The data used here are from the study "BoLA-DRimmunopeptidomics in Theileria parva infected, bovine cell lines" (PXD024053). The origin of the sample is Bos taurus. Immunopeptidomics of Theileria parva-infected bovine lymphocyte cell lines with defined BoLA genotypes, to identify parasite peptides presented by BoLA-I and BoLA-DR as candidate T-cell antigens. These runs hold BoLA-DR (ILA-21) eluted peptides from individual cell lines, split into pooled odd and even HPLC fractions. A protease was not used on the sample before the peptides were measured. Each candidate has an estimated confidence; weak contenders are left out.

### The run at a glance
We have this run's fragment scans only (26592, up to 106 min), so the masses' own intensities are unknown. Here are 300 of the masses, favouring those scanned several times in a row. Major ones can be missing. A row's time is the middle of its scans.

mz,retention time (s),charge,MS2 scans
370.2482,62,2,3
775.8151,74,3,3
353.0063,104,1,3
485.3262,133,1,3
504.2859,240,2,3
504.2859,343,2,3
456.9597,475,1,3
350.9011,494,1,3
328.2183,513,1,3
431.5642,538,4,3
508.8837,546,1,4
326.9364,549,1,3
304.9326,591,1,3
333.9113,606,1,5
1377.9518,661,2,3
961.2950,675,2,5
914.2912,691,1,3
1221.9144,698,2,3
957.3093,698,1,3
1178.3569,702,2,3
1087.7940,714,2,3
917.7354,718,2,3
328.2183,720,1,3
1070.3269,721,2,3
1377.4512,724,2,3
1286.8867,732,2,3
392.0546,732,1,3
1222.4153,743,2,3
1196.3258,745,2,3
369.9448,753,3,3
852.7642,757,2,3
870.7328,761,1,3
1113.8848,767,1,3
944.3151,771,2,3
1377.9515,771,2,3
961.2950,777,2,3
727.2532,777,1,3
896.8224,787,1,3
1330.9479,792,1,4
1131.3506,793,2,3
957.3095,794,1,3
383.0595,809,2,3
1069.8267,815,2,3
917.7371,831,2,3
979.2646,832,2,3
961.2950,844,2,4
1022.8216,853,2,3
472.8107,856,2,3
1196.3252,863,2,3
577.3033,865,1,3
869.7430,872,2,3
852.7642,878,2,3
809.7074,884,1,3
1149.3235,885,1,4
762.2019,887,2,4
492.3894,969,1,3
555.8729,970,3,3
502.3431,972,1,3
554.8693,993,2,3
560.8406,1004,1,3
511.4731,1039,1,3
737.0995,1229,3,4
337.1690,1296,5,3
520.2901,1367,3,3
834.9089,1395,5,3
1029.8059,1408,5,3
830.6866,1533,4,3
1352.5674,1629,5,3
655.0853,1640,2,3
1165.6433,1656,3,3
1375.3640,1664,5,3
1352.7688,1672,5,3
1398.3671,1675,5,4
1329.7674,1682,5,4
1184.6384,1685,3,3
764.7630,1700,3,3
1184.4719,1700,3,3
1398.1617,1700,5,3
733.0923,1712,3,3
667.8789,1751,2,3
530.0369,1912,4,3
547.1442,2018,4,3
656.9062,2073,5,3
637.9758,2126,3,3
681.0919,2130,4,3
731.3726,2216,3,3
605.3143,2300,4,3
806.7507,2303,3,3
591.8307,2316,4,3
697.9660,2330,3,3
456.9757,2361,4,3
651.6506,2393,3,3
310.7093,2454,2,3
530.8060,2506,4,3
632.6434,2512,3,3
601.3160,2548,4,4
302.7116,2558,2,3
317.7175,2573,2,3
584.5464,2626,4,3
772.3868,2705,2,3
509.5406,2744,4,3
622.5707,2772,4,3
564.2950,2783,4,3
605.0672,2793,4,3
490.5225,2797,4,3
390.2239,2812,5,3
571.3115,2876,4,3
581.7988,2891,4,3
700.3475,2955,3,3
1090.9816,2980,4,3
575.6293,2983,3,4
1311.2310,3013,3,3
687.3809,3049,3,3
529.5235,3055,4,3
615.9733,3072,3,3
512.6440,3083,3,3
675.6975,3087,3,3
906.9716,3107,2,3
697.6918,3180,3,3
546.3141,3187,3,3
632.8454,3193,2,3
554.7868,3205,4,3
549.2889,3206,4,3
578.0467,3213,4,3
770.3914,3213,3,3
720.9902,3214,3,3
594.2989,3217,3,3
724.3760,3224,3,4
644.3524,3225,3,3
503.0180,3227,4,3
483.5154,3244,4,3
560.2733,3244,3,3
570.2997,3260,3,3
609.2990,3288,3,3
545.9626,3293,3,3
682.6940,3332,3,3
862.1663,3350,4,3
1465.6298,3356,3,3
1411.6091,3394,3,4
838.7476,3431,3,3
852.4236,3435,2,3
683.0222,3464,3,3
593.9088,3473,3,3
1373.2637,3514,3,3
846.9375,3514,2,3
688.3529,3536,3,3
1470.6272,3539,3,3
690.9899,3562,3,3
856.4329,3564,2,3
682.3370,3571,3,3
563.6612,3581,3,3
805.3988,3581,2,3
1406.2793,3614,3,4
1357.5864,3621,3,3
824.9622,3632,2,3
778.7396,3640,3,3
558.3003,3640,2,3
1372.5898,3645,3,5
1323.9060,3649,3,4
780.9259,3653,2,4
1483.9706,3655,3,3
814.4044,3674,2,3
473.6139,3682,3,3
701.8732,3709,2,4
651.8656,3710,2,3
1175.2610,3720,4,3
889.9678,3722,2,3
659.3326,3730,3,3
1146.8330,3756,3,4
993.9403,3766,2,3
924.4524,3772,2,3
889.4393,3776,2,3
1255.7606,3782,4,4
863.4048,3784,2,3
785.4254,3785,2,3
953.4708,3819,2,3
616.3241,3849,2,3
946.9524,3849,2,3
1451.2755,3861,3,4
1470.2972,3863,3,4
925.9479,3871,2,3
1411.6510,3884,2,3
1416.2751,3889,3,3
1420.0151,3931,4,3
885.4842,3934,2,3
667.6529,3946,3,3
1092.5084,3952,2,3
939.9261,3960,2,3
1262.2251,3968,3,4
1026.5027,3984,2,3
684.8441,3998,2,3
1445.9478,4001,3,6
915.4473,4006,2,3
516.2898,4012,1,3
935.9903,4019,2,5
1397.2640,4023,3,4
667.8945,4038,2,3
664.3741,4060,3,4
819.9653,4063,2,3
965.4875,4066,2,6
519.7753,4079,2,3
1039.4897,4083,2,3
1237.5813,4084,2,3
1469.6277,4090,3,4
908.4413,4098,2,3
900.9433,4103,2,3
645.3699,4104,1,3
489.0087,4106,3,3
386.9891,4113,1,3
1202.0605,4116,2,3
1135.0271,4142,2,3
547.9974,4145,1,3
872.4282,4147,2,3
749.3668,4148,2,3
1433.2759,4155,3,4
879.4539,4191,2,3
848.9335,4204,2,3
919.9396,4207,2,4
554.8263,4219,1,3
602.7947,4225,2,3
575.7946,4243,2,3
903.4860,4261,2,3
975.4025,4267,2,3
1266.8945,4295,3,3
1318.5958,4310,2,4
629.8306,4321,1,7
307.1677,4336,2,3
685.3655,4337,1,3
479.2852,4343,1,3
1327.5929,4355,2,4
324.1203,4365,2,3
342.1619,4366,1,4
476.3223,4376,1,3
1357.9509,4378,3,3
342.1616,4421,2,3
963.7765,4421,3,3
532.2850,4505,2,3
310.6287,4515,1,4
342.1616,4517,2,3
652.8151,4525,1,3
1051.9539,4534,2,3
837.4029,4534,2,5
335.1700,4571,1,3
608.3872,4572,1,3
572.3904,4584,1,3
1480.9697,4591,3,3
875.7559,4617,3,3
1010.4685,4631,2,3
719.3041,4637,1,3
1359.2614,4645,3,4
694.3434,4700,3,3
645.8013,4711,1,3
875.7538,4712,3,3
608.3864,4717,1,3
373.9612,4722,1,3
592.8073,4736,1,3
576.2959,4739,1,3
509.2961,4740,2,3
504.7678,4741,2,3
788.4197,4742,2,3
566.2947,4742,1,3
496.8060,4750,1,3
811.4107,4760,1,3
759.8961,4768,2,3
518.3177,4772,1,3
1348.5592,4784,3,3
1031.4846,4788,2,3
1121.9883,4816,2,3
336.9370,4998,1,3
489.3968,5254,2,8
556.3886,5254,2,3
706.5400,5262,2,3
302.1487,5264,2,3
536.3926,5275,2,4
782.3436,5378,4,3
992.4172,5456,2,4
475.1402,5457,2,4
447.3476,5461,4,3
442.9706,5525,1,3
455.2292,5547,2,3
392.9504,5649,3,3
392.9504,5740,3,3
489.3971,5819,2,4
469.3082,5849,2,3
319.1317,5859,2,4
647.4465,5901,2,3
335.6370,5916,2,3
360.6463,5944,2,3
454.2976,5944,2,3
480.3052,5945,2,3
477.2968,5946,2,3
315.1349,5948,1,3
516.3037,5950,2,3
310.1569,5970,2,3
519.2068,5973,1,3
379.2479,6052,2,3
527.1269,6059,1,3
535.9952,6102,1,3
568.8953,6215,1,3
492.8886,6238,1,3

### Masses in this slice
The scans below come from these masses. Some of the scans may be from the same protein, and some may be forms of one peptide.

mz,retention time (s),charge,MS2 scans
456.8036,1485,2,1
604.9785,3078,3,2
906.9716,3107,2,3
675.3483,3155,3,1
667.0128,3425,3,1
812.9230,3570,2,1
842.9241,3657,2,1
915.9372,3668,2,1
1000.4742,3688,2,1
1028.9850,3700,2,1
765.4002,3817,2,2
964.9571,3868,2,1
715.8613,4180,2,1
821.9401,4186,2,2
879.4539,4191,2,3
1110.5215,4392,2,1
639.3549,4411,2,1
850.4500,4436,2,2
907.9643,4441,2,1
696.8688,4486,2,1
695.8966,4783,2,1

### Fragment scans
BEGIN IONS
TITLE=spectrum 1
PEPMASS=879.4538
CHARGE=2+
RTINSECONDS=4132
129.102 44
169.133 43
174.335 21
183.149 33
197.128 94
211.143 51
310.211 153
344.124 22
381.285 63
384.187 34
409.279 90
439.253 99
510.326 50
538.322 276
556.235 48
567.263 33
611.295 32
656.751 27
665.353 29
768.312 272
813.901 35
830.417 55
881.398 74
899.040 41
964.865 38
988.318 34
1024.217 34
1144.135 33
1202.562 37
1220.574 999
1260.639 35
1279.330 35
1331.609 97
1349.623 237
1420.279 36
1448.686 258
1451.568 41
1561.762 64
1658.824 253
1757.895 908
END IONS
Peptide call: VPIVEPEILPDGDHDL [firm]
Protein: Fructose-bisphosphate aldolase (ALDOA, A0ABI0NJ70)
Assigned peaks: {"y3": 384.187, "y5": 556.235, "y7": 768.312, "y8": 881.398, "y11": 1220.574, "y12": 1349.623, "y13": 1448.686, "y14": 1561.762, "y15": 1658.824, "b2": 197.128, "b3": 310.211, "b4": 409.279, "b5": 538.322, "b15²⁺": 813.901, "y11-H2O": 1202.562, "y12-H2O": 1331.609, "a2": 169.133, "a4": 381.285, "a5": 510.326, "p": 1757.895, "internal PI-CO": 183.149, "internal PI": 211.143, "internal PIVE": 439.253}

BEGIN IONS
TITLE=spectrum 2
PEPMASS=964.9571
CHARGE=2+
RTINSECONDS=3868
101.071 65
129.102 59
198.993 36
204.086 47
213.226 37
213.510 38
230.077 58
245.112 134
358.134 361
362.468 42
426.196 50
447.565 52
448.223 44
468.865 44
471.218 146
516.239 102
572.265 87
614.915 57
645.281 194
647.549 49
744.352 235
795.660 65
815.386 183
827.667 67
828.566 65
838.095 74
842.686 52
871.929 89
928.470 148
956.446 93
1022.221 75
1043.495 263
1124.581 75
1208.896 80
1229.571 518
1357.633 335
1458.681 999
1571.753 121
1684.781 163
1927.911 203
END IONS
Peptide call: DNQITQWDLAVERDPE [firm]
Protein: Glutamate-rich WD repeat-containing protein 1 (GRWD1, Q1JQD2)
Assigned peaks: {"y2": 245.112, "y4": 516.239, "y5": 645.281, "y6": 744.352, "y7": 815.386, "y8": 928.470, "y9": 1043.495, "y10": 1229.571, "y11": 1357.633, "y12": 1458.681, "y13": 1571.753, "b2": 230.077, "b3": 358.134, "b4": 471.218, "b5": 572.265, "b14": 1684.781, "imm. Q": 101.071}

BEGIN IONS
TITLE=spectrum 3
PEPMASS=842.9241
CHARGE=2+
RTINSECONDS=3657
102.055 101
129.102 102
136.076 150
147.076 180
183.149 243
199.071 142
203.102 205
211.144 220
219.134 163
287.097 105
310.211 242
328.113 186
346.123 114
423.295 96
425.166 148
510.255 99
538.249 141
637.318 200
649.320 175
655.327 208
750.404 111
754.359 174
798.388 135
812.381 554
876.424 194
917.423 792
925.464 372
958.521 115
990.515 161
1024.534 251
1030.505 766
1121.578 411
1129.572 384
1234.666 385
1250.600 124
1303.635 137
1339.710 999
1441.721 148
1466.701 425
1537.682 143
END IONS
Peptide call: ESEPIVIYDKEYLS [firm]
Protein: Endothelin-converting enzyme 1 (ECE1, P42891)
Assigned peaks: {"y2": 219.134, "y6": 754.359, "y7": 917.423, "y8": 1030.505, "y9": 1129.572, "y11": 1339.710, "b3": 346.123, "b6": 655.327, "b11": 1303.635, "b12": 1466.701, "b2-H2O": 199.071, "b3-H2O": 328.113, "b4-H2O": 425.166, "b5-H2O": 538.249, "b6-H2O": 637.318, "b7-H2O": 750.404, "a1": 102.055, "internal PI-CO": 183.149, "internal PI": 211.144, "internal PIV": 310.211, "internal PIVI": 423.295, "imm. Y": 136.076}

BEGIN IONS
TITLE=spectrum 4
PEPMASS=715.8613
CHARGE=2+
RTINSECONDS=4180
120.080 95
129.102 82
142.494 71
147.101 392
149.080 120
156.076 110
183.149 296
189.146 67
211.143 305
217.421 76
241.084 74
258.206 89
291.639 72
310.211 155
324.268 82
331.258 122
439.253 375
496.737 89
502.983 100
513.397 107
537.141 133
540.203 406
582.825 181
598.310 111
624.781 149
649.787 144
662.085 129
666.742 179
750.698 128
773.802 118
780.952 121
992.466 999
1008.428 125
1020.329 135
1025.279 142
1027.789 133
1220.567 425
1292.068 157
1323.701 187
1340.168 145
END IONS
Peptide call: PIVEPEILPDGDH [good]
Protein: Fructose-bisphosphate aldolase (ALDOA, A0ABI0NJ70)
Assigned peaks: {"y1": 156.076, "y5": 540.203, "y9": 992.466, "y9²⁺": 496.737, "y11": 1220.567, "b2": 211.143, "b3": 310.211, "b4": 439.253, "a2": 183.149}

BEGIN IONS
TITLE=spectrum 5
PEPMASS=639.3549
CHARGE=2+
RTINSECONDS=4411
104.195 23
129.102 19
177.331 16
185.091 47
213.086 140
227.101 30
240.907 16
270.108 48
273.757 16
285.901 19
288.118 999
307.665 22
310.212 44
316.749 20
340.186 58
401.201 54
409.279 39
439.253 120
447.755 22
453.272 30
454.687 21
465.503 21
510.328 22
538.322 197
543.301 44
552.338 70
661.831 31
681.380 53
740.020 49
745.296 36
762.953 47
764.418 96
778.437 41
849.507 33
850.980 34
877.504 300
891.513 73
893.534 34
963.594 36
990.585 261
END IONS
Relative to scan 1, this peptide measures about 480.20 Da lighter. Recurring here: scan 1's b3, b4 and b5. Shifted by that mass: scan 1's y7 to 288.118 (y3 here), y8 to 401.201 (y4 here).
Peptide call: VPIVEPEILPDG [firm]
Protein: Fructose-bisphosphate aldolase (ALDOA, A0ABI0NJ70)
Assigned peaks: {"y3": 288.118, "y4": 401.201, "b3": 310.212, "b4": 409.279, "b5": 538.322, "b7": 764.418, "b8": 877.504, "b9": 990.585, "y3-H2O": 270.108, "a5": 510.328, "a8": 849.507, "internal PD-CO": 185.091, "internal PD": 213.086, "internal EP": 227.101, "internal PEI": 340.186, "internal PIVE": 439.253, "internal PEIL": 453.272}

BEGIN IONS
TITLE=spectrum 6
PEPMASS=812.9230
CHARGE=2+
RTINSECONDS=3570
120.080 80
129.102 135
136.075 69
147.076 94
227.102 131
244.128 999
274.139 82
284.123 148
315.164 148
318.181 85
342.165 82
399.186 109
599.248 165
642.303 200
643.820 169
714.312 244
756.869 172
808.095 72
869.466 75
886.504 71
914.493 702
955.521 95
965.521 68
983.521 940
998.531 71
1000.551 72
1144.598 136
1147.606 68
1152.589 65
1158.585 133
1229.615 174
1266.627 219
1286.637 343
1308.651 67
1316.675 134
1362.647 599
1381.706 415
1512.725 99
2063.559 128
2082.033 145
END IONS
Peptide call: GFIYFQKVPTEAPQ [firm]
Protein: BRO1 domain-containing protein BROX (BROX, A0AAA9S9F0)
Assigned peaks: {"y1": 147.076, "y2": 244.128, "y3": 315.164, "y6": 642.303, "y8": 869.466, "y10": 1144.598, "b3": 318.181, "b8": 983.521, "b12": 1381.706, "y2-NH3": 227.102, "b8-H2O": 965.521, "internal PTEA": 399.186, "imm. F": 120.080, "imm. Y": 136.075}

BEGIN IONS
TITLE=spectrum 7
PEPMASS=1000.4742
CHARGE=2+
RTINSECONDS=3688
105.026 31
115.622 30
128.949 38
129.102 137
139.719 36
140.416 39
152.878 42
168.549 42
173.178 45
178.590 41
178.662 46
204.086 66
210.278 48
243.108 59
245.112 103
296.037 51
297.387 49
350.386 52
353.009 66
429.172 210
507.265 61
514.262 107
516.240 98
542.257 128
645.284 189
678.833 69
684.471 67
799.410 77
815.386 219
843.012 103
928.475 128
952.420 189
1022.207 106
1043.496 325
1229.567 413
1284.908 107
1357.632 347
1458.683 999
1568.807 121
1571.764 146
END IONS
Against scan 2, this peptide measures about 71.03 Da heavier. Shared peaks include that scan's y5, y7, y8, y9, y10, y11, y12 and y13. Shifted by that mass: scan 2's b3 to 429.172 (b4 here), b4 to 542.257 (b5 here).
Peptide call: ADNQITQWDLAVERDPE [firm]
Protein: Glutamate-rich WD repeat-containing protein 1 (GRWD1, Q1JQD2)
Assigned peaks: {"y2": 245.112, "y4": 516.240, "y5": 645.284, "y7": 815.386, "y8": 928.475, "y9": 1043.496, "y10": 1229.567, "y11": 1357.632, "y12": 1458.683, "y13": 1571.764, "b4": 429.172, "b5": 542.257, "a5": 514.262, "internal NQ": 243.108}

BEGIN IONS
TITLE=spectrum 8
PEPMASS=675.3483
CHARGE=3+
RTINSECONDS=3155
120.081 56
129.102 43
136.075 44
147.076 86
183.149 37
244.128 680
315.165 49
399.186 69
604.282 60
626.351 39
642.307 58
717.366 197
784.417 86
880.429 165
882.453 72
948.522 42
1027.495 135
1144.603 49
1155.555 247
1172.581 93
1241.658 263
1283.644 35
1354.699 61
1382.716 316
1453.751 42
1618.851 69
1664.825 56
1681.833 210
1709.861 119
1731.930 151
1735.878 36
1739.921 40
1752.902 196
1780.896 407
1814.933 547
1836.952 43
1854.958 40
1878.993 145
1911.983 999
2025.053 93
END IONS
Compared with scan 6, this peptide measures about 399.19 Da heavier. Shared peaks include scan 6's y1, y2, y3, y6 and y10. Shifted by that mass: scan 6's b3 to 717.366 (b6 here), b8 to 1382.716 (b11 here), b12 to 1780.896 (b15 here).
Peptide call: RENGFIYFQKVPTEAPQ [firm]
Protein: BRO1 domain-containing protein BROX (BROX, A0AAA9S9F0)
Assigned peaks: {"y1": 147.076, "y2": 244.128, "y3": 315.165, "y6": 642.307, "y10": 1144.603, "y13²⁺": 784.417, "b5": 604.282, "b6": 717.366, "b7": 880.429, "b8": 1027.495, "b9": 1155.555, "b10": 1283.644, "b11": 1382.716, "b14": 1709.861, "b15": 1780.896, "a15": 1752.902, "internal PTEA": 399.186, "imm. F": 120.081, "imm. Y": 136.075}
Likely also present: IQDKEGIPPDQQRLIFAG (3+), giving y11 1241.658, b14 1618.851, b15 1731.930, b16 1878.993, y17 1911.983

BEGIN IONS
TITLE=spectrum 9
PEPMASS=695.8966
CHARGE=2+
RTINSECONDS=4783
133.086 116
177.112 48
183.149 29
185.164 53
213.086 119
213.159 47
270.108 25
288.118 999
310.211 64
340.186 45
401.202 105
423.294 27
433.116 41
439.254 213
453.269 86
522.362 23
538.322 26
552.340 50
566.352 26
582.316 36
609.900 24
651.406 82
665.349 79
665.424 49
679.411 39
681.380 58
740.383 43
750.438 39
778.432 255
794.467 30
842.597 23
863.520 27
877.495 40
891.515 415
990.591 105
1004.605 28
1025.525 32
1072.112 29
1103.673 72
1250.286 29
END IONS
Compared with scan 5, this peptide measures about 113.08 Da heavier. The peaks in common include scan 5's y3 and y4. Shifted by that mass: scan 5's b3 to 423.294 (b4 here), b4 to 522.362 (b5 here), b5 to 651.406 (b6 here), b7 to 877.495 (b8 here), b8 to 990.591 (b9 here).
Peptide call: IVPIVEPEILPDG [firm]
Protein: Fructose-bisphosphate aldolase (ALDOA, A0ABI0NJ70)
Assigned peaks: {"y3": 288.118, "y4": 401.202, "y7": 740.383, "b2": 213.159, "b3": 310.211, "b4": 423.294, "b5": 522.362, "b6": 651.406, "b8": 877.495, "b9": 990.591, "b10": 1103.673, "y3-H2O": 270.108, "a2": 185.164, "internal PD": 213.086, "internal PEI": 340.186, "internal PIVE": 439.254, "internal PEIL": 453.269, "internal PIVEPE": 665.349}

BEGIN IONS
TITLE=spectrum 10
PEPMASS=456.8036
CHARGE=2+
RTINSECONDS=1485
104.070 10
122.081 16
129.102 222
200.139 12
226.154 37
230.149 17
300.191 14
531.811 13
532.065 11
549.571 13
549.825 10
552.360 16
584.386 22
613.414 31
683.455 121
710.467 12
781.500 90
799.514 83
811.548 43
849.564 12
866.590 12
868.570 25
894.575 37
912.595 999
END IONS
Peptide call: TKVRKPAL [firm]
Protein: Protein sel-1 homolog 1 (SEL1L, F1MGJ5)
Assigned peaks: {"y3": 300.191, "y5": 584.386, "y6": 683.455, "y7": 811.548, "b2": 230.149, "b5": 613.414, "b6": 710.467, "b7": 781.500, "p": 912.595}

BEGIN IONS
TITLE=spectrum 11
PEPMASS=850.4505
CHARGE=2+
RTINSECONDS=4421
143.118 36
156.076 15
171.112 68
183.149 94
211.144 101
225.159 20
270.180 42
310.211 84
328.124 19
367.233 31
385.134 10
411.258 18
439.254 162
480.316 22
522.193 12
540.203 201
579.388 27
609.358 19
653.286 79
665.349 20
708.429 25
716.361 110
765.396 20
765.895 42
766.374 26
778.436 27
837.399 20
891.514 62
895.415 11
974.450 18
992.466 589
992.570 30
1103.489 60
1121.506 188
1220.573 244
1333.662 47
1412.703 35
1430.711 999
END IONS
Relative to scan 4, the neutral mass is about 269.18 Da heavier. Shared peaks include that scan's y1, y5, y9 and y11. Moved by the same mass: that scan's b2 to 480.316 (b5 here), b3 to 579.388 (b6 here), b4 to 708.429 (b7 here).
Peptide call: GIVPIVEPEILPDGDH [firm]
Protein: Fructose-bisphosphate aldolase (ALDOA, A0ABI0NJ70)
Assigned peaks: {"y1": 156.076, "y3": 328.124, "y5": 540.203, "y6": 653.286, "y7": 766.374, "y8": 895.415, "y9": 992.466, "y10": 1121.506, "y11": 1220.573, "y12": 1333.662, "y13": 1430.711, "y14²⁺": 765.396, "b2": 171.112, "b3": 270.180, "b4": 367.233, "b5": 480.316, "b6": 579.388, "b7": 708.429, "y5-H2O": 522.193, "y9-H2O": 974.450, "y10-H2O": 1103.489, "y13-H2O": 1412.703, "a2": 143.118, "internal PI-CO": 183.149, "internal PI": 211.144, "internal IVP": 310.211, "internal PDGD": 385.134, "internal PIVE": 439.254, "internal PIVEPE": 665.349}

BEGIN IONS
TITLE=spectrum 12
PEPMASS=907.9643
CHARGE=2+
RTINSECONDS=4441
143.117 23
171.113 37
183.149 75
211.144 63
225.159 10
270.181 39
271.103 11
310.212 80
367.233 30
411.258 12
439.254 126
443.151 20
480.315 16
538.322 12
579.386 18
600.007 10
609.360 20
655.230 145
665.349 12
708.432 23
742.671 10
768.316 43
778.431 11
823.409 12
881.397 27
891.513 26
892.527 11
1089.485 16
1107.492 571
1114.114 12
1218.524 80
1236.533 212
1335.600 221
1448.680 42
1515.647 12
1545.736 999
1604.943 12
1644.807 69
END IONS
Against scan 11, this peptide measures about 115.03 Da heavier. Recurring here: that scan's b2, b3, b4, b5, b6 and b7. Shifted by that mass: that scan's y1 to 271.103 (y2 here), y3 to 443.151 (y4 here), y5 to 655.230 (y6 here), y6 to 768.316 (y7 here), y7 to 881.397 (y8 here).
Peptide call: GIVPIVEPEILPDGDHD [firm]
Protein: Fructose-bisphosphate aldolase (ALDOA, A0ABI0NJ70)
Assigned peaks: {"y2": 271.103, "y4": 443.151, "y6": 655.230, "y7": 768.316, "y8": 881.397, "y10": 1107.492, "y11": 1236.533, "y12": 1335.600, "y13": 1448.680, "y14": 1545.736, "y15": 1644.807, "b2": 171.113, "b3": 270.181, "b4": 367.233, "b5": 480.315, "b6": 579.386, "b7": 708.432, "y10-H2O": 1089.485, "y11-H2O": 1218.524, "a2": 143.117, "internal PI-CO": 183.149, "internal PI": 211.144, "internal IVP": 310.212, "internal PIVE": 439.254, "internal PIVEPE": 665.349}

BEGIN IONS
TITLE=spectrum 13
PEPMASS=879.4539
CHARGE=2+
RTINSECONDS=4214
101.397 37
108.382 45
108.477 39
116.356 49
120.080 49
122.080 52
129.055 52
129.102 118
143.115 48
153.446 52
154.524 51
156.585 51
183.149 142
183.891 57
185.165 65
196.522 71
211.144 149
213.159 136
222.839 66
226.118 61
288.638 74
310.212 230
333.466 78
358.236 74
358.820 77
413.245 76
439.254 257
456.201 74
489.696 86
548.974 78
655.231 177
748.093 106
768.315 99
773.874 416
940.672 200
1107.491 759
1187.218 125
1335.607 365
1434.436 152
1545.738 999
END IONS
Against scan 12, this peptide measures about 57.02 Da lighter. Shared peaks include that scan's y6, y7, y10, y12 and y14. Moved by the same mass: scan 12's b3 to 213.159 (b2 here), b4 to 310.212 (b3 here).
Peptide call: IVPIVEPEILPDGDHD [good]
Protein: Fructose-bisphosphate aldolase (ALDOA, A0ABI0NJ70)
Assigned peaks: {"y6": 655.231, "y7": 768.315, "y10": 1107.491, "y12": 1335.607, "y14": 1545.738, "b2": 213.159, "b3": 310.212, "a2": 185.165, "internal PI-CO": 183.149, "internal PI": 211.144, "internal PIVE": 439.254}

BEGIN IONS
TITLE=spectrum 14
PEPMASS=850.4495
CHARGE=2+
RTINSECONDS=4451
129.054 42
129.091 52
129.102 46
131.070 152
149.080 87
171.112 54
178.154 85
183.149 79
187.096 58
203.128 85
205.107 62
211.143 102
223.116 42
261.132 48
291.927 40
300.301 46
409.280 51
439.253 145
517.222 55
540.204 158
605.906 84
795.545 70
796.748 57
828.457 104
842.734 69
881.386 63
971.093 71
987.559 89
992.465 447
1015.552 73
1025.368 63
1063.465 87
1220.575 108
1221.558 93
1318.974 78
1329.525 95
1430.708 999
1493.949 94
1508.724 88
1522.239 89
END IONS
The same precursor as scan 11 and at about the same time. The peaks in common include that scan's b2, y5, y9, y11 and y13.
Peptide call: GIVPIVEPEILPDGDH [good]
Protein: Fructose-bisphosphate aldolase (ALDOA, A0ABI0NJ70)
Assigned peaks: {"y5": 540.204, "y9": 992.465, "y11": 1220.575, "y13": 1430.708, "b2": 171.112, "internal PI-CO": 183.149, "internal PI": 211.143, "internal VPIV": 409.280, "internal PIVE": 439.253}

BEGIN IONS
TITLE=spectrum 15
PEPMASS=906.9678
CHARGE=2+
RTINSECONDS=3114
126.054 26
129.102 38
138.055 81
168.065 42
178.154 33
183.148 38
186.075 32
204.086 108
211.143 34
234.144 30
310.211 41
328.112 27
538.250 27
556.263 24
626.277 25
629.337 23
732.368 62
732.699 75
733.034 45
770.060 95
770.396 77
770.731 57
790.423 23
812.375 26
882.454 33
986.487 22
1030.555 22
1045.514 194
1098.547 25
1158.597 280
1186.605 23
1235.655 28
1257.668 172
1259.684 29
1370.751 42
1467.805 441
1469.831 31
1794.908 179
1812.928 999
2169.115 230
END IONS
Compared with scan 3, the neutral mass is about 128.09 Da heavier. Shifted by that mass: that scan's y6 to 882.454 (y7 here), y7 to 1045.514 (y8 here), y8 to 1158.597 (y9 here), y9 to 1257.668 (y10 here), y11 to 1467.805 (y12 here).
Peptide call: ESEPIVIYDKEYLSK [firm]
Protein: Endothelin-converting enzyme 1 (ECE1, P42891)
Assigned peaks: {"y2": 234.144, "y7": 882.454, "y8": 1045.514, "y9": 1158.597, "y10": 1257.668, "y10²⁺": 629.337, "y11": 1370.751, "y12": 1467.805, "b5": 556.263, "y1-H2O": 129.102, "b3-H2O": 328.112, "b5-H2O": 538.250, "p": 1812.928, "internal PIV": 310.211}

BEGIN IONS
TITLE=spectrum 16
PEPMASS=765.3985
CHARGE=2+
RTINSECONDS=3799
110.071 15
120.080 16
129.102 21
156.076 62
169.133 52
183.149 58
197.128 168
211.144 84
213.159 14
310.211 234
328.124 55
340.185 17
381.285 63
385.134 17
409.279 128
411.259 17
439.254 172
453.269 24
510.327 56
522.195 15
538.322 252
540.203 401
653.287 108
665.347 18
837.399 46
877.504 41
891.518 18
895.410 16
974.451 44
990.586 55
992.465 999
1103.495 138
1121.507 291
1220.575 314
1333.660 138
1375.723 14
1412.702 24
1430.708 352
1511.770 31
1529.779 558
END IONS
Relative to scan 4, this peptide measures about 99.07 Da heavier. The peaks in common include scan 4's y1, y5, y9 and y11. Moved by the same mass: that scan's b2 to 310.211 (b3 here), b3 to 409.279 (b4 here), b4 to 538.322 (b5 here).
Peptide call: VPIVEPEILPDGDH [firm]
Protein: Fructose-bisphosphate aldolase (ALDOA, A0ABI0NJ70)
Assigned peaks: {"y1": 156.076, "y3": 328.124, "y5": 540.203, "y6": 653.287, "y8": 895.410, "y9": 992.465, "y10": 1121.507, "y11": 1220.575, "y12": 1333.660, "y13": 1430.708, "b2": 197.128, "b3": 310.211, "b4": 409.279, "b5": 538.322, "b8": 877.504, "b9": 990.586, "y5-H2O": 522.195, "y9-H2O": 974.451, "y10-H2O": 1103.495, "y13-H2O": 1412.702, "a2": 169.133, "a4": 381.285, "a5": 510.327, "p": 1529.779, "internal PI-CO": 183.149, "internal PI": 211.144, "internal IV": 213.159, "internal PEI": 340.185, "internal PDGD": 385.134, "internal PIVE": 439.254, "internal PEIL": 453.269, "internal PIVEPE": 665.347, "imm. H": 110.071}

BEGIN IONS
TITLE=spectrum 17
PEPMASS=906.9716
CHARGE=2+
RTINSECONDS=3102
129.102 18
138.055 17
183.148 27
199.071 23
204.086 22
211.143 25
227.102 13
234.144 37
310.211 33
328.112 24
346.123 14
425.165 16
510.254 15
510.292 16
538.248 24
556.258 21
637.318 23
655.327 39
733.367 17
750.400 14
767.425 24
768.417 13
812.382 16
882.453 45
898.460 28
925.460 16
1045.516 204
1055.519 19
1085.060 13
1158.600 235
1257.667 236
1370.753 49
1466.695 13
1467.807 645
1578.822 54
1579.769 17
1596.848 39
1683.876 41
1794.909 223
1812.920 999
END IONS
The same precursor as scan 15 and at about the same time. Shared peaks include scan 15's b5, y2, y7, y8, y9, y10, y11 and y12.
Peptide call: ESEPIVIYDKEYLSK [firm]
Protein: Endothelin-converting enzyme 1 (ECE1, P42891)
Assigned peaks: {"y2": 234.144, "y4": 510.292, "y6": 767.425, "y7": 882.453, "y8": 1045.516, "y9": 1158.600, "y10": 1257.667, "y11": 1370.753, "y12": 1467.807, "y13": 1596.848, "y14": 1683.876, "b3": 346.123, "b5": 556.258, "b6": 655.327, "b7": 768.417, "b12": 1466.695, "b13": 1579.769, "y1-H2O": 129.102, "y13-H2O": 1578.822, "b2-H2O": 199.071, "b3-H2O": 328.112, "b4-H2O": 425.165, "b5-H2O": 538.248, "b6-H2O": 637.318, "b7-H2O": 750.400, "p": 1812.920, "internal PI-CO": 183.148, "internal PI": 211.143, "internal EP": 227.102, "internal PIV": 310.211}

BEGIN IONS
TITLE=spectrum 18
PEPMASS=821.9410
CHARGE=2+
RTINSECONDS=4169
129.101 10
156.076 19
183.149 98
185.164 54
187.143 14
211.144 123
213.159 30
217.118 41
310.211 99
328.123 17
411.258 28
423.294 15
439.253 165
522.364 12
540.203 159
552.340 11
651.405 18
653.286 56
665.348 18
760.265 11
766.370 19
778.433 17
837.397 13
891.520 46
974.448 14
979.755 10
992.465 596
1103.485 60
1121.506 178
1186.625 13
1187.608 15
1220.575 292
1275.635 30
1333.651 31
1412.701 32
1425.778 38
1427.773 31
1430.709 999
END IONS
Against scan 14, this peptide measures about 57.02 Da lighter. Recurring here: that scan's y5, y9, y11 and y13.
Peptide call: IVPIVEPEILPDGDH [firm]
Protein: Fructose-bisphosphate aldolase (ALDOA, A0ABI0NJ70)
Assigned peaks: {"y1": 156.076, "y3": 328.123, "y5": 540.203, "y6": 653.286, "y7": 766.370, "y9": 992.465, "y10": 1121.506, "y11": 1220.575, "y12": 1333.651, "y13": 1430.709, "b2": 213.159, "b3": 310.211, "b4": 423.294, "b5": 522.364, "b6": 651.405, "y9-H2O": 974.448, "y13-H2O": 1412.701, "a2": 185.164, "internal PI-CO": 183.149, "internal PI": 211.144, "internal PIVE": 439.253, "internal PIVEPE": 665.348}

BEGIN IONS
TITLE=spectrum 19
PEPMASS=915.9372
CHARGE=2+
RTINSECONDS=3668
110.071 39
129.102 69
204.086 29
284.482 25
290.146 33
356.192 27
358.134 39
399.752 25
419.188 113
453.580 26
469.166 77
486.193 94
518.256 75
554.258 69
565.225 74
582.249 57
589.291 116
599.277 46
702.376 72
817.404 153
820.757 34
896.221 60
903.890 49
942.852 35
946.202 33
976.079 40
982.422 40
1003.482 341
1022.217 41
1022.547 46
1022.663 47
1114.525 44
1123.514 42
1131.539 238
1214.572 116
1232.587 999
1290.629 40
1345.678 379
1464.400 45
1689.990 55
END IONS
Peptide call: GADNQITQWDLAVERD [firm]
Protein: Glutamate-rich WD repeat-containing protein 1 (GRWD1, Q1JQD2)
Assigned peaks: {"y2": 290.146, "y3": 419.188, "y4": 518.256, "y5": 589.291, "y6": 702.376, "y7": 817.404, "y8": 1003.482, "y9": 1131.539, "y10": 1232.587, "y11": 1345.678, "b4": 358.134, "b5": 486.193, "b6": 599.277, "y10-H2O": 1214.572, "b5-NH3": 469.166, "b6-NH3": 582.249, "internal NQI": 356.192}

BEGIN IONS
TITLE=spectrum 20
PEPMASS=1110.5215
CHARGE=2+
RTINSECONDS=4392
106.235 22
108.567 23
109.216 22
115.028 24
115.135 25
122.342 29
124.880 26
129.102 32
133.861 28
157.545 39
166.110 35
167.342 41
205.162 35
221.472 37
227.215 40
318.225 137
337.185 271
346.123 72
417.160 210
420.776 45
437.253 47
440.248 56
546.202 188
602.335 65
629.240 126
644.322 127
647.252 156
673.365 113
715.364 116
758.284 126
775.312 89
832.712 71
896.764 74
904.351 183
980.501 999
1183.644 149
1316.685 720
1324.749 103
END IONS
Peptide call: none found

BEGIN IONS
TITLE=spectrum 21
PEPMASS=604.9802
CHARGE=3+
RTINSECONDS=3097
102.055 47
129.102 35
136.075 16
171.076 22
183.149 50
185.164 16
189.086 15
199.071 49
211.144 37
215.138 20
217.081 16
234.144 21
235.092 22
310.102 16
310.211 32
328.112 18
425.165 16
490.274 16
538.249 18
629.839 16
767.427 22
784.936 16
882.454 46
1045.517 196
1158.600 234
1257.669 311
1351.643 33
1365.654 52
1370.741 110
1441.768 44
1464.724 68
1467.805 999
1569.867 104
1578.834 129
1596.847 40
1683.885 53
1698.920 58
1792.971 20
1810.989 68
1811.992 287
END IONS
Same neutral mass as scan 15, in a different charge state and at about the same time. Shared peaks include that scan's y2, y7, y8, y9, y10, y11 and y12.
Peptide call: ESEPIVIYDKEYLSK [firm]
Protein: Endothelin-converting enzyme 1 (ECE1, P42891)
Assigned peaks: {"y2": 234.144, "y6": 767.427, "y7": 882.454, "y8": 1045.517, "y9": 1158.600, "y10": 1257.669, "y11": 1370.741, "y12": 1467.805, "y13": 1596.847, "y14": 1683.885, "b2": 217.081, "y1-H2O": 129.102, "y13-H2O": 1578.834, "b2-H2O": 199.071, "b3-H2O": 328.112, "b4-H2O": 425.165, "b5-H2O": 538.249, "a1": 102.055, "a2": 189.086, "internal PI-CO": 183.149, "internal PI": 211.144, "internal PIV": 310.211, "imm. Y": 136.075}

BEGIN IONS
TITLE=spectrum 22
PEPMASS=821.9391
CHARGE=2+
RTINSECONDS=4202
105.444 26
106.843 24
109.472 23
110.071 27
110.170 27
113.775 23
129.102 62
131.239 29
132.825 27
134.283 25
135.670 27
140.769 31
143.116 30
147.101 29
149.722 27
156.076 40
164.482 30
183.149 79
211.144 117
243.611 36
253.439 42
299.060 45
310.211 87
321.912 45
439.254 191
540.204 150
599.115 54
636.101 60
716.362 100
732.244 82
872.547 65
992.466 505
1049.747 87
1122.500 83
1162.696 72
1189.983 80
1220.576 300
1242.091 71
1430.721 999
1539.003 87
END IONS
Same precursor as scan 18. Recurring here: that scan's b3, y1, y5, y9, y11 and y13.
Peptide call: IVPIVEPEILPDGDH [good]
Protein: Fructose-bisphosphate aldolase (ALDOA, A0ABI0NJ70)
Assigned peaks: {"y1": 156.076, "y5": 540.204, "y9": 992.466, "y11": 1220.576, "y13": 1430.721, "b3": 310.211, "internal PI-CO": 183.149, "internal PI": 211.144, "internal PIVE": 439.254, "imm. H": 110.071}

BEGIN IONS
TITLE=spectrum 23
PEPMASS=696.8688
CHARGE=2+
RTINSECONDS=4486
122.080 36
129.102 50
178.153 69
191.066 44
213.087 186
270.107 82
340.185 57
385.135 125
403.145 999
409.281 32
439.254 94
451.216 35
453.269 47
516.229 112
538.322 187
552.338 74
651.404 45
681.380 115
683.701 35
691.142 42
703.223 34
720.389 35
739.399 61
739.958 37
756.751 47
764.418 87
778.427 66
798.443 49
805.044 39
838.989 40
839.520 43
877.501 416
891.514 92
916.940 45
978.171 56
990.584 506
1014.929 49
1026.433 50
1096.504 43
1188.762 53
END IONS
Against scan 5, this peptide measures about 115.03 Da heavier. Shared peaks include that scan's b4, b5, b7, b8 and b9. Moved by the same mass: that scan's y3 to 403.145 (y4 here), y4 to 516.229 (y5 here).
Peptide call: VPIVEPEILPDGD [firm]
Protein: Fructose-bisphosphate aldolase (ALDOA, A0ABI0NJ70)
Assigned peaks: {"y2": 191.066, "y4": 403.145, "y5": 516.229, "b4": 409.281, "b5": 538.322, "b7": 764.418, "b8": 877.501, "b9": 990.584, "y4-H2O": 385.135, "internal PD": 213.087, "internal PDG": 270.107, "internal PEI": 340.185, "internal PIVE": 439.254, "internal PEIL": 453.269}

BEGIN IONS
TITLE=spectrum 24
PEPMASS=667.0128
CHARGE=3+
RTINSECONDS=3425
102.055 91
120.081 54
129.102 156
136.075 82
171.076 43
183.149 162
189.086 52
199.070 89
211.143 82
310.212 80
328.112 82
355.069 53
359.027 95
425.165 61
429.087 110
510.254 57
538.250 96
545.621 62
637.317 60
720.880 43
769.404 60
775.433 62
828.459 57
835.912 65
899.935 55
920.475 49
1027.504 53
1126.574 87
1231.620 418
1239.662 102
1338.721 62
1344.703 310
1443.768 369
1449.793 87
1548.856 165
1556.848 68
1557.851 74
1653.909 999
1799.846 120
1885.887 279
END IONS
Against scan 17, the neutral mass is about 186.09 Da heavier. Moved by the same mass: scan 17's y8 to 1231.620 (y10 here), y9 to 1344.703 (y11 here), y10 to 1443.768 (y12 here), y11 to 1556.848 (y13 here), y12 to 1653.909 (y14 here).
Peptide call: ESEPIVIYDKEYLSKVS [good]
Protein: Endothelin-converting enzyme 1 (ECE1, P42891)
Assigned peaks: {"y10": 1231.620, "y11": 1344.703, "y12": 1443.768, "y13": 1556.848, "y14": 1653.909, "b2-H2O": 199.070, "b3-H2O": 328.112, "b4-H2O": 425.165, "b5-H2O": 538.250, "b6-H2O": 637.317, "a1": 102.055, "a2": 189.086, "internal PI-CO": 183.149, "internal PI": 211.143, "internal PIV": 310.212, "imm. Y": 136.075, "y13+i": 1557.851}

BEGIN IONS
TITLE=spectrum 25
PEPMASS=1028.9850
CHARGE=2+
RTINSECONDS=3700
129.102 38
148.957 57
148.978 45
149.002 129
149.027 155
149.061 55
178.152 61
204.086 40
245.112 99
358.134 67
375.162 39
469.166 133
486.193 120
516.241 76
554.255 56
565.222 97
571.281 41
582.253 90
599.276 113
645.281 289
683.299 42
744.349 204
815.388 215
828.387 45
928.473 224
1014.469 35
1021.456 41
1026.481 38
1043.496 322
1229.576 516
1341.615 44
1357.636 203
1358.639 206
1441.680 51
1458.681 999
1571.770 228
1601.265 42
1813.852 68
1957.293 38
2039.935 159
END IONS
Relative to scan 7, the neutral mass is about 57.02 Da heavier. Shared peaks include that scan's y5, y7, y8, y9, y10, y11, y12 and y13. Moved by the same mass: scan 7's b4 to 486.193 (b5 here), b5 to 599.276 (b6 here).
Peptide call: GADNQITQWDLAVERDPE [firm]
Protein: Glutamate-rich WD repeat-containing protein 1 (GRWD1, Q1JQD2)
Assigned peaks: {"y2": 245.112, "y4": 516.241, "y5": 645.281, "y6": 744.349, "y7": 815.388, "y8": 928.473, "y9": 1043.496, "y10": 1229.576, "y11": 1357.636, "y12": 1458.681, "y13": 1571.770, "y15": 1813.852, "b4": 358.134, "b5": 486.193, "b6": 599.276, "b8": 828.387, "b9": 1014.469, "b5-NH3": 469.166, "b6-NH3": 582.253, "b7-NH3": 683.299, "a6": 571.281, "y11+i": 1358.639}

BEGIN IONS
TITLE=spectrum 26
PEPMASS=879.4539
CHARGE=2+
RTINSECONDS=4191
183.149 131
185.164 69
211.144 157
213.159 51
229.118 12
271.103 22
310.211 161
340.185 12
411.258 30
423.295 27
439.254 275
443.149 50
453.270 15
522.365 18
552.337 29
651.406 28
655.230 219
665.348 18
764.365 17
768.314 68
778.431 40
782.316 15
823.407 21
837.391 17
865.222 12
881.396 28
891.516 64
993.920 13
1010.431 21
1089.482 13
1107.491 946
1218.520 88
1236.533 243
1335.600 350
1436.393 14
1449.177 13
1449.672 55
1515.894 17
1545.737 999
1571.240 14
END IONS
Same precursor as scan 13 and at about the same time. Recurring here: scan 13's b2, b3, y6, y7, y10, y12 and y14.
Peptide call: IVPIVEPEILPDGDHD [firm]
Protein: Fructose-bisphosphate aldolase (ALDOA, A0ABI0NJ70)
Assigned peaks: {"y2": 271.103, "y4": 443.149, "y6": 655.230, "y7": 768.314, "y8": 881.396, "y9": 1010.431, "y10": 1107.491, "y11": 1236.533, "y12": 1335.600, "y14": 1545.737, "b2": 213.159, "b3": 310.211, "b4": 423.295, "b5": 522.365, "b6": 651.406, "y10-H2O": 1089.482, "y11-H2O": 1218.520, "y14-H2O²⁺": 764.365, "a2": 185.164, "internal PI-CO": 183.149, "internal PI": 211.144, "internal VE": 229.118, "internal PEI": 340.185, "internal PIVE": 439.254, "internal PEIL": 453.270, "internal PIVEPE": 665.348}

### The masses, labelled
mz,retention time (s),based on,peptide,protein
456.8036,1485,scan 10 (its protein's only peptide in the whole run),TKVRKPAL,SEL1L (rests on one peptide)
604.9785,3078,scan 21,ESEPIVIYDKEYLSK,ECE1
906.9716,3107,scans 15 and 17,ESEPIVIYDKEYLSK,ECE1
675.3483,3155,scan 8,RENGFIYFQKVPTEAPQ,BROX
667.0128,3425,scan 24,ESEPIVIYDKEYLSKVS,ECE1
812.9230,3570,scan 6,GFIYFQKVPTEAPQ,BROX
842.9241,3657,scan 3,ESEPIVIYDKEYLS,ECE1
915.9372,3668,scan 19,GADNQITQWDLAVERD,GRWD1
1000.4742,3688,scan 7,ADNQITQWDLAVERDPE,GRWD1
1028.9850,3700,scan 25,GADNQITQWDLAVERDPE,GRWD1
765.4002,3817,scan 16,VPIVEPEILPDGDH,ALDOA
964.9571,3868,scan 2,DNQITQWDLAVERDPE,GRWD1
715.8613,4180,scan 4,PIVEPEILPDGDH,ALDOA
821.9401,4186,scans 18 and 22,IVPIVEPEILPDGDH,ALDOA
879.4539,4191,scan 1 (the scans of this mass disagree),VPIVEPEILPDGDHDL,ALDOA
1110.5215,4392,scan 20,no label,-
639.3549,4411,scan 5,VPIVEPEILPDG,ALDOA
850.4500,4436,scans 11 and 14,GIVPIVEPEILPDGDH,ALDOA
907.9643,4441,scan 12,GIVPIVEPEILPDGDHD,ALDOA
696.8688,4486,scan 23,VPIVEPEILPDGD,ALDOA
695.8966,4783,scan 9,IVPIVEPEILPDG,ALDOA

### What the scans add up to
- Scans 1, 4, 5, 9, 11, 12, 13, 14, 16, 18, 22, 23 and 26: 10 peptides of Fructose-bisphosphate aldolase (ALDOA, A0ABI0NJ70). These scans cover residues 263-280 of its 445 residues.
- Scans 2, 7, 19 and 25: 4 peptides of Glutamate-rich WD repeat-containing protein 1 (GRWD1, Q1JQD2). These scans cover residues 373-390 of its 446 residues.
- Scans 3, 15, 17, 21 and 24: 3 peptides of Endothelin-converting enzyme 1 (ECE1, P42891). These scans cover residues 347-363 of its 754 residues.
- Scans 6 and 8: 2 peptides of BRO1 domain-containing protein BROX (BROX, A0AAA9S9F0). These scans cover residues 336-352 of its 422 residues.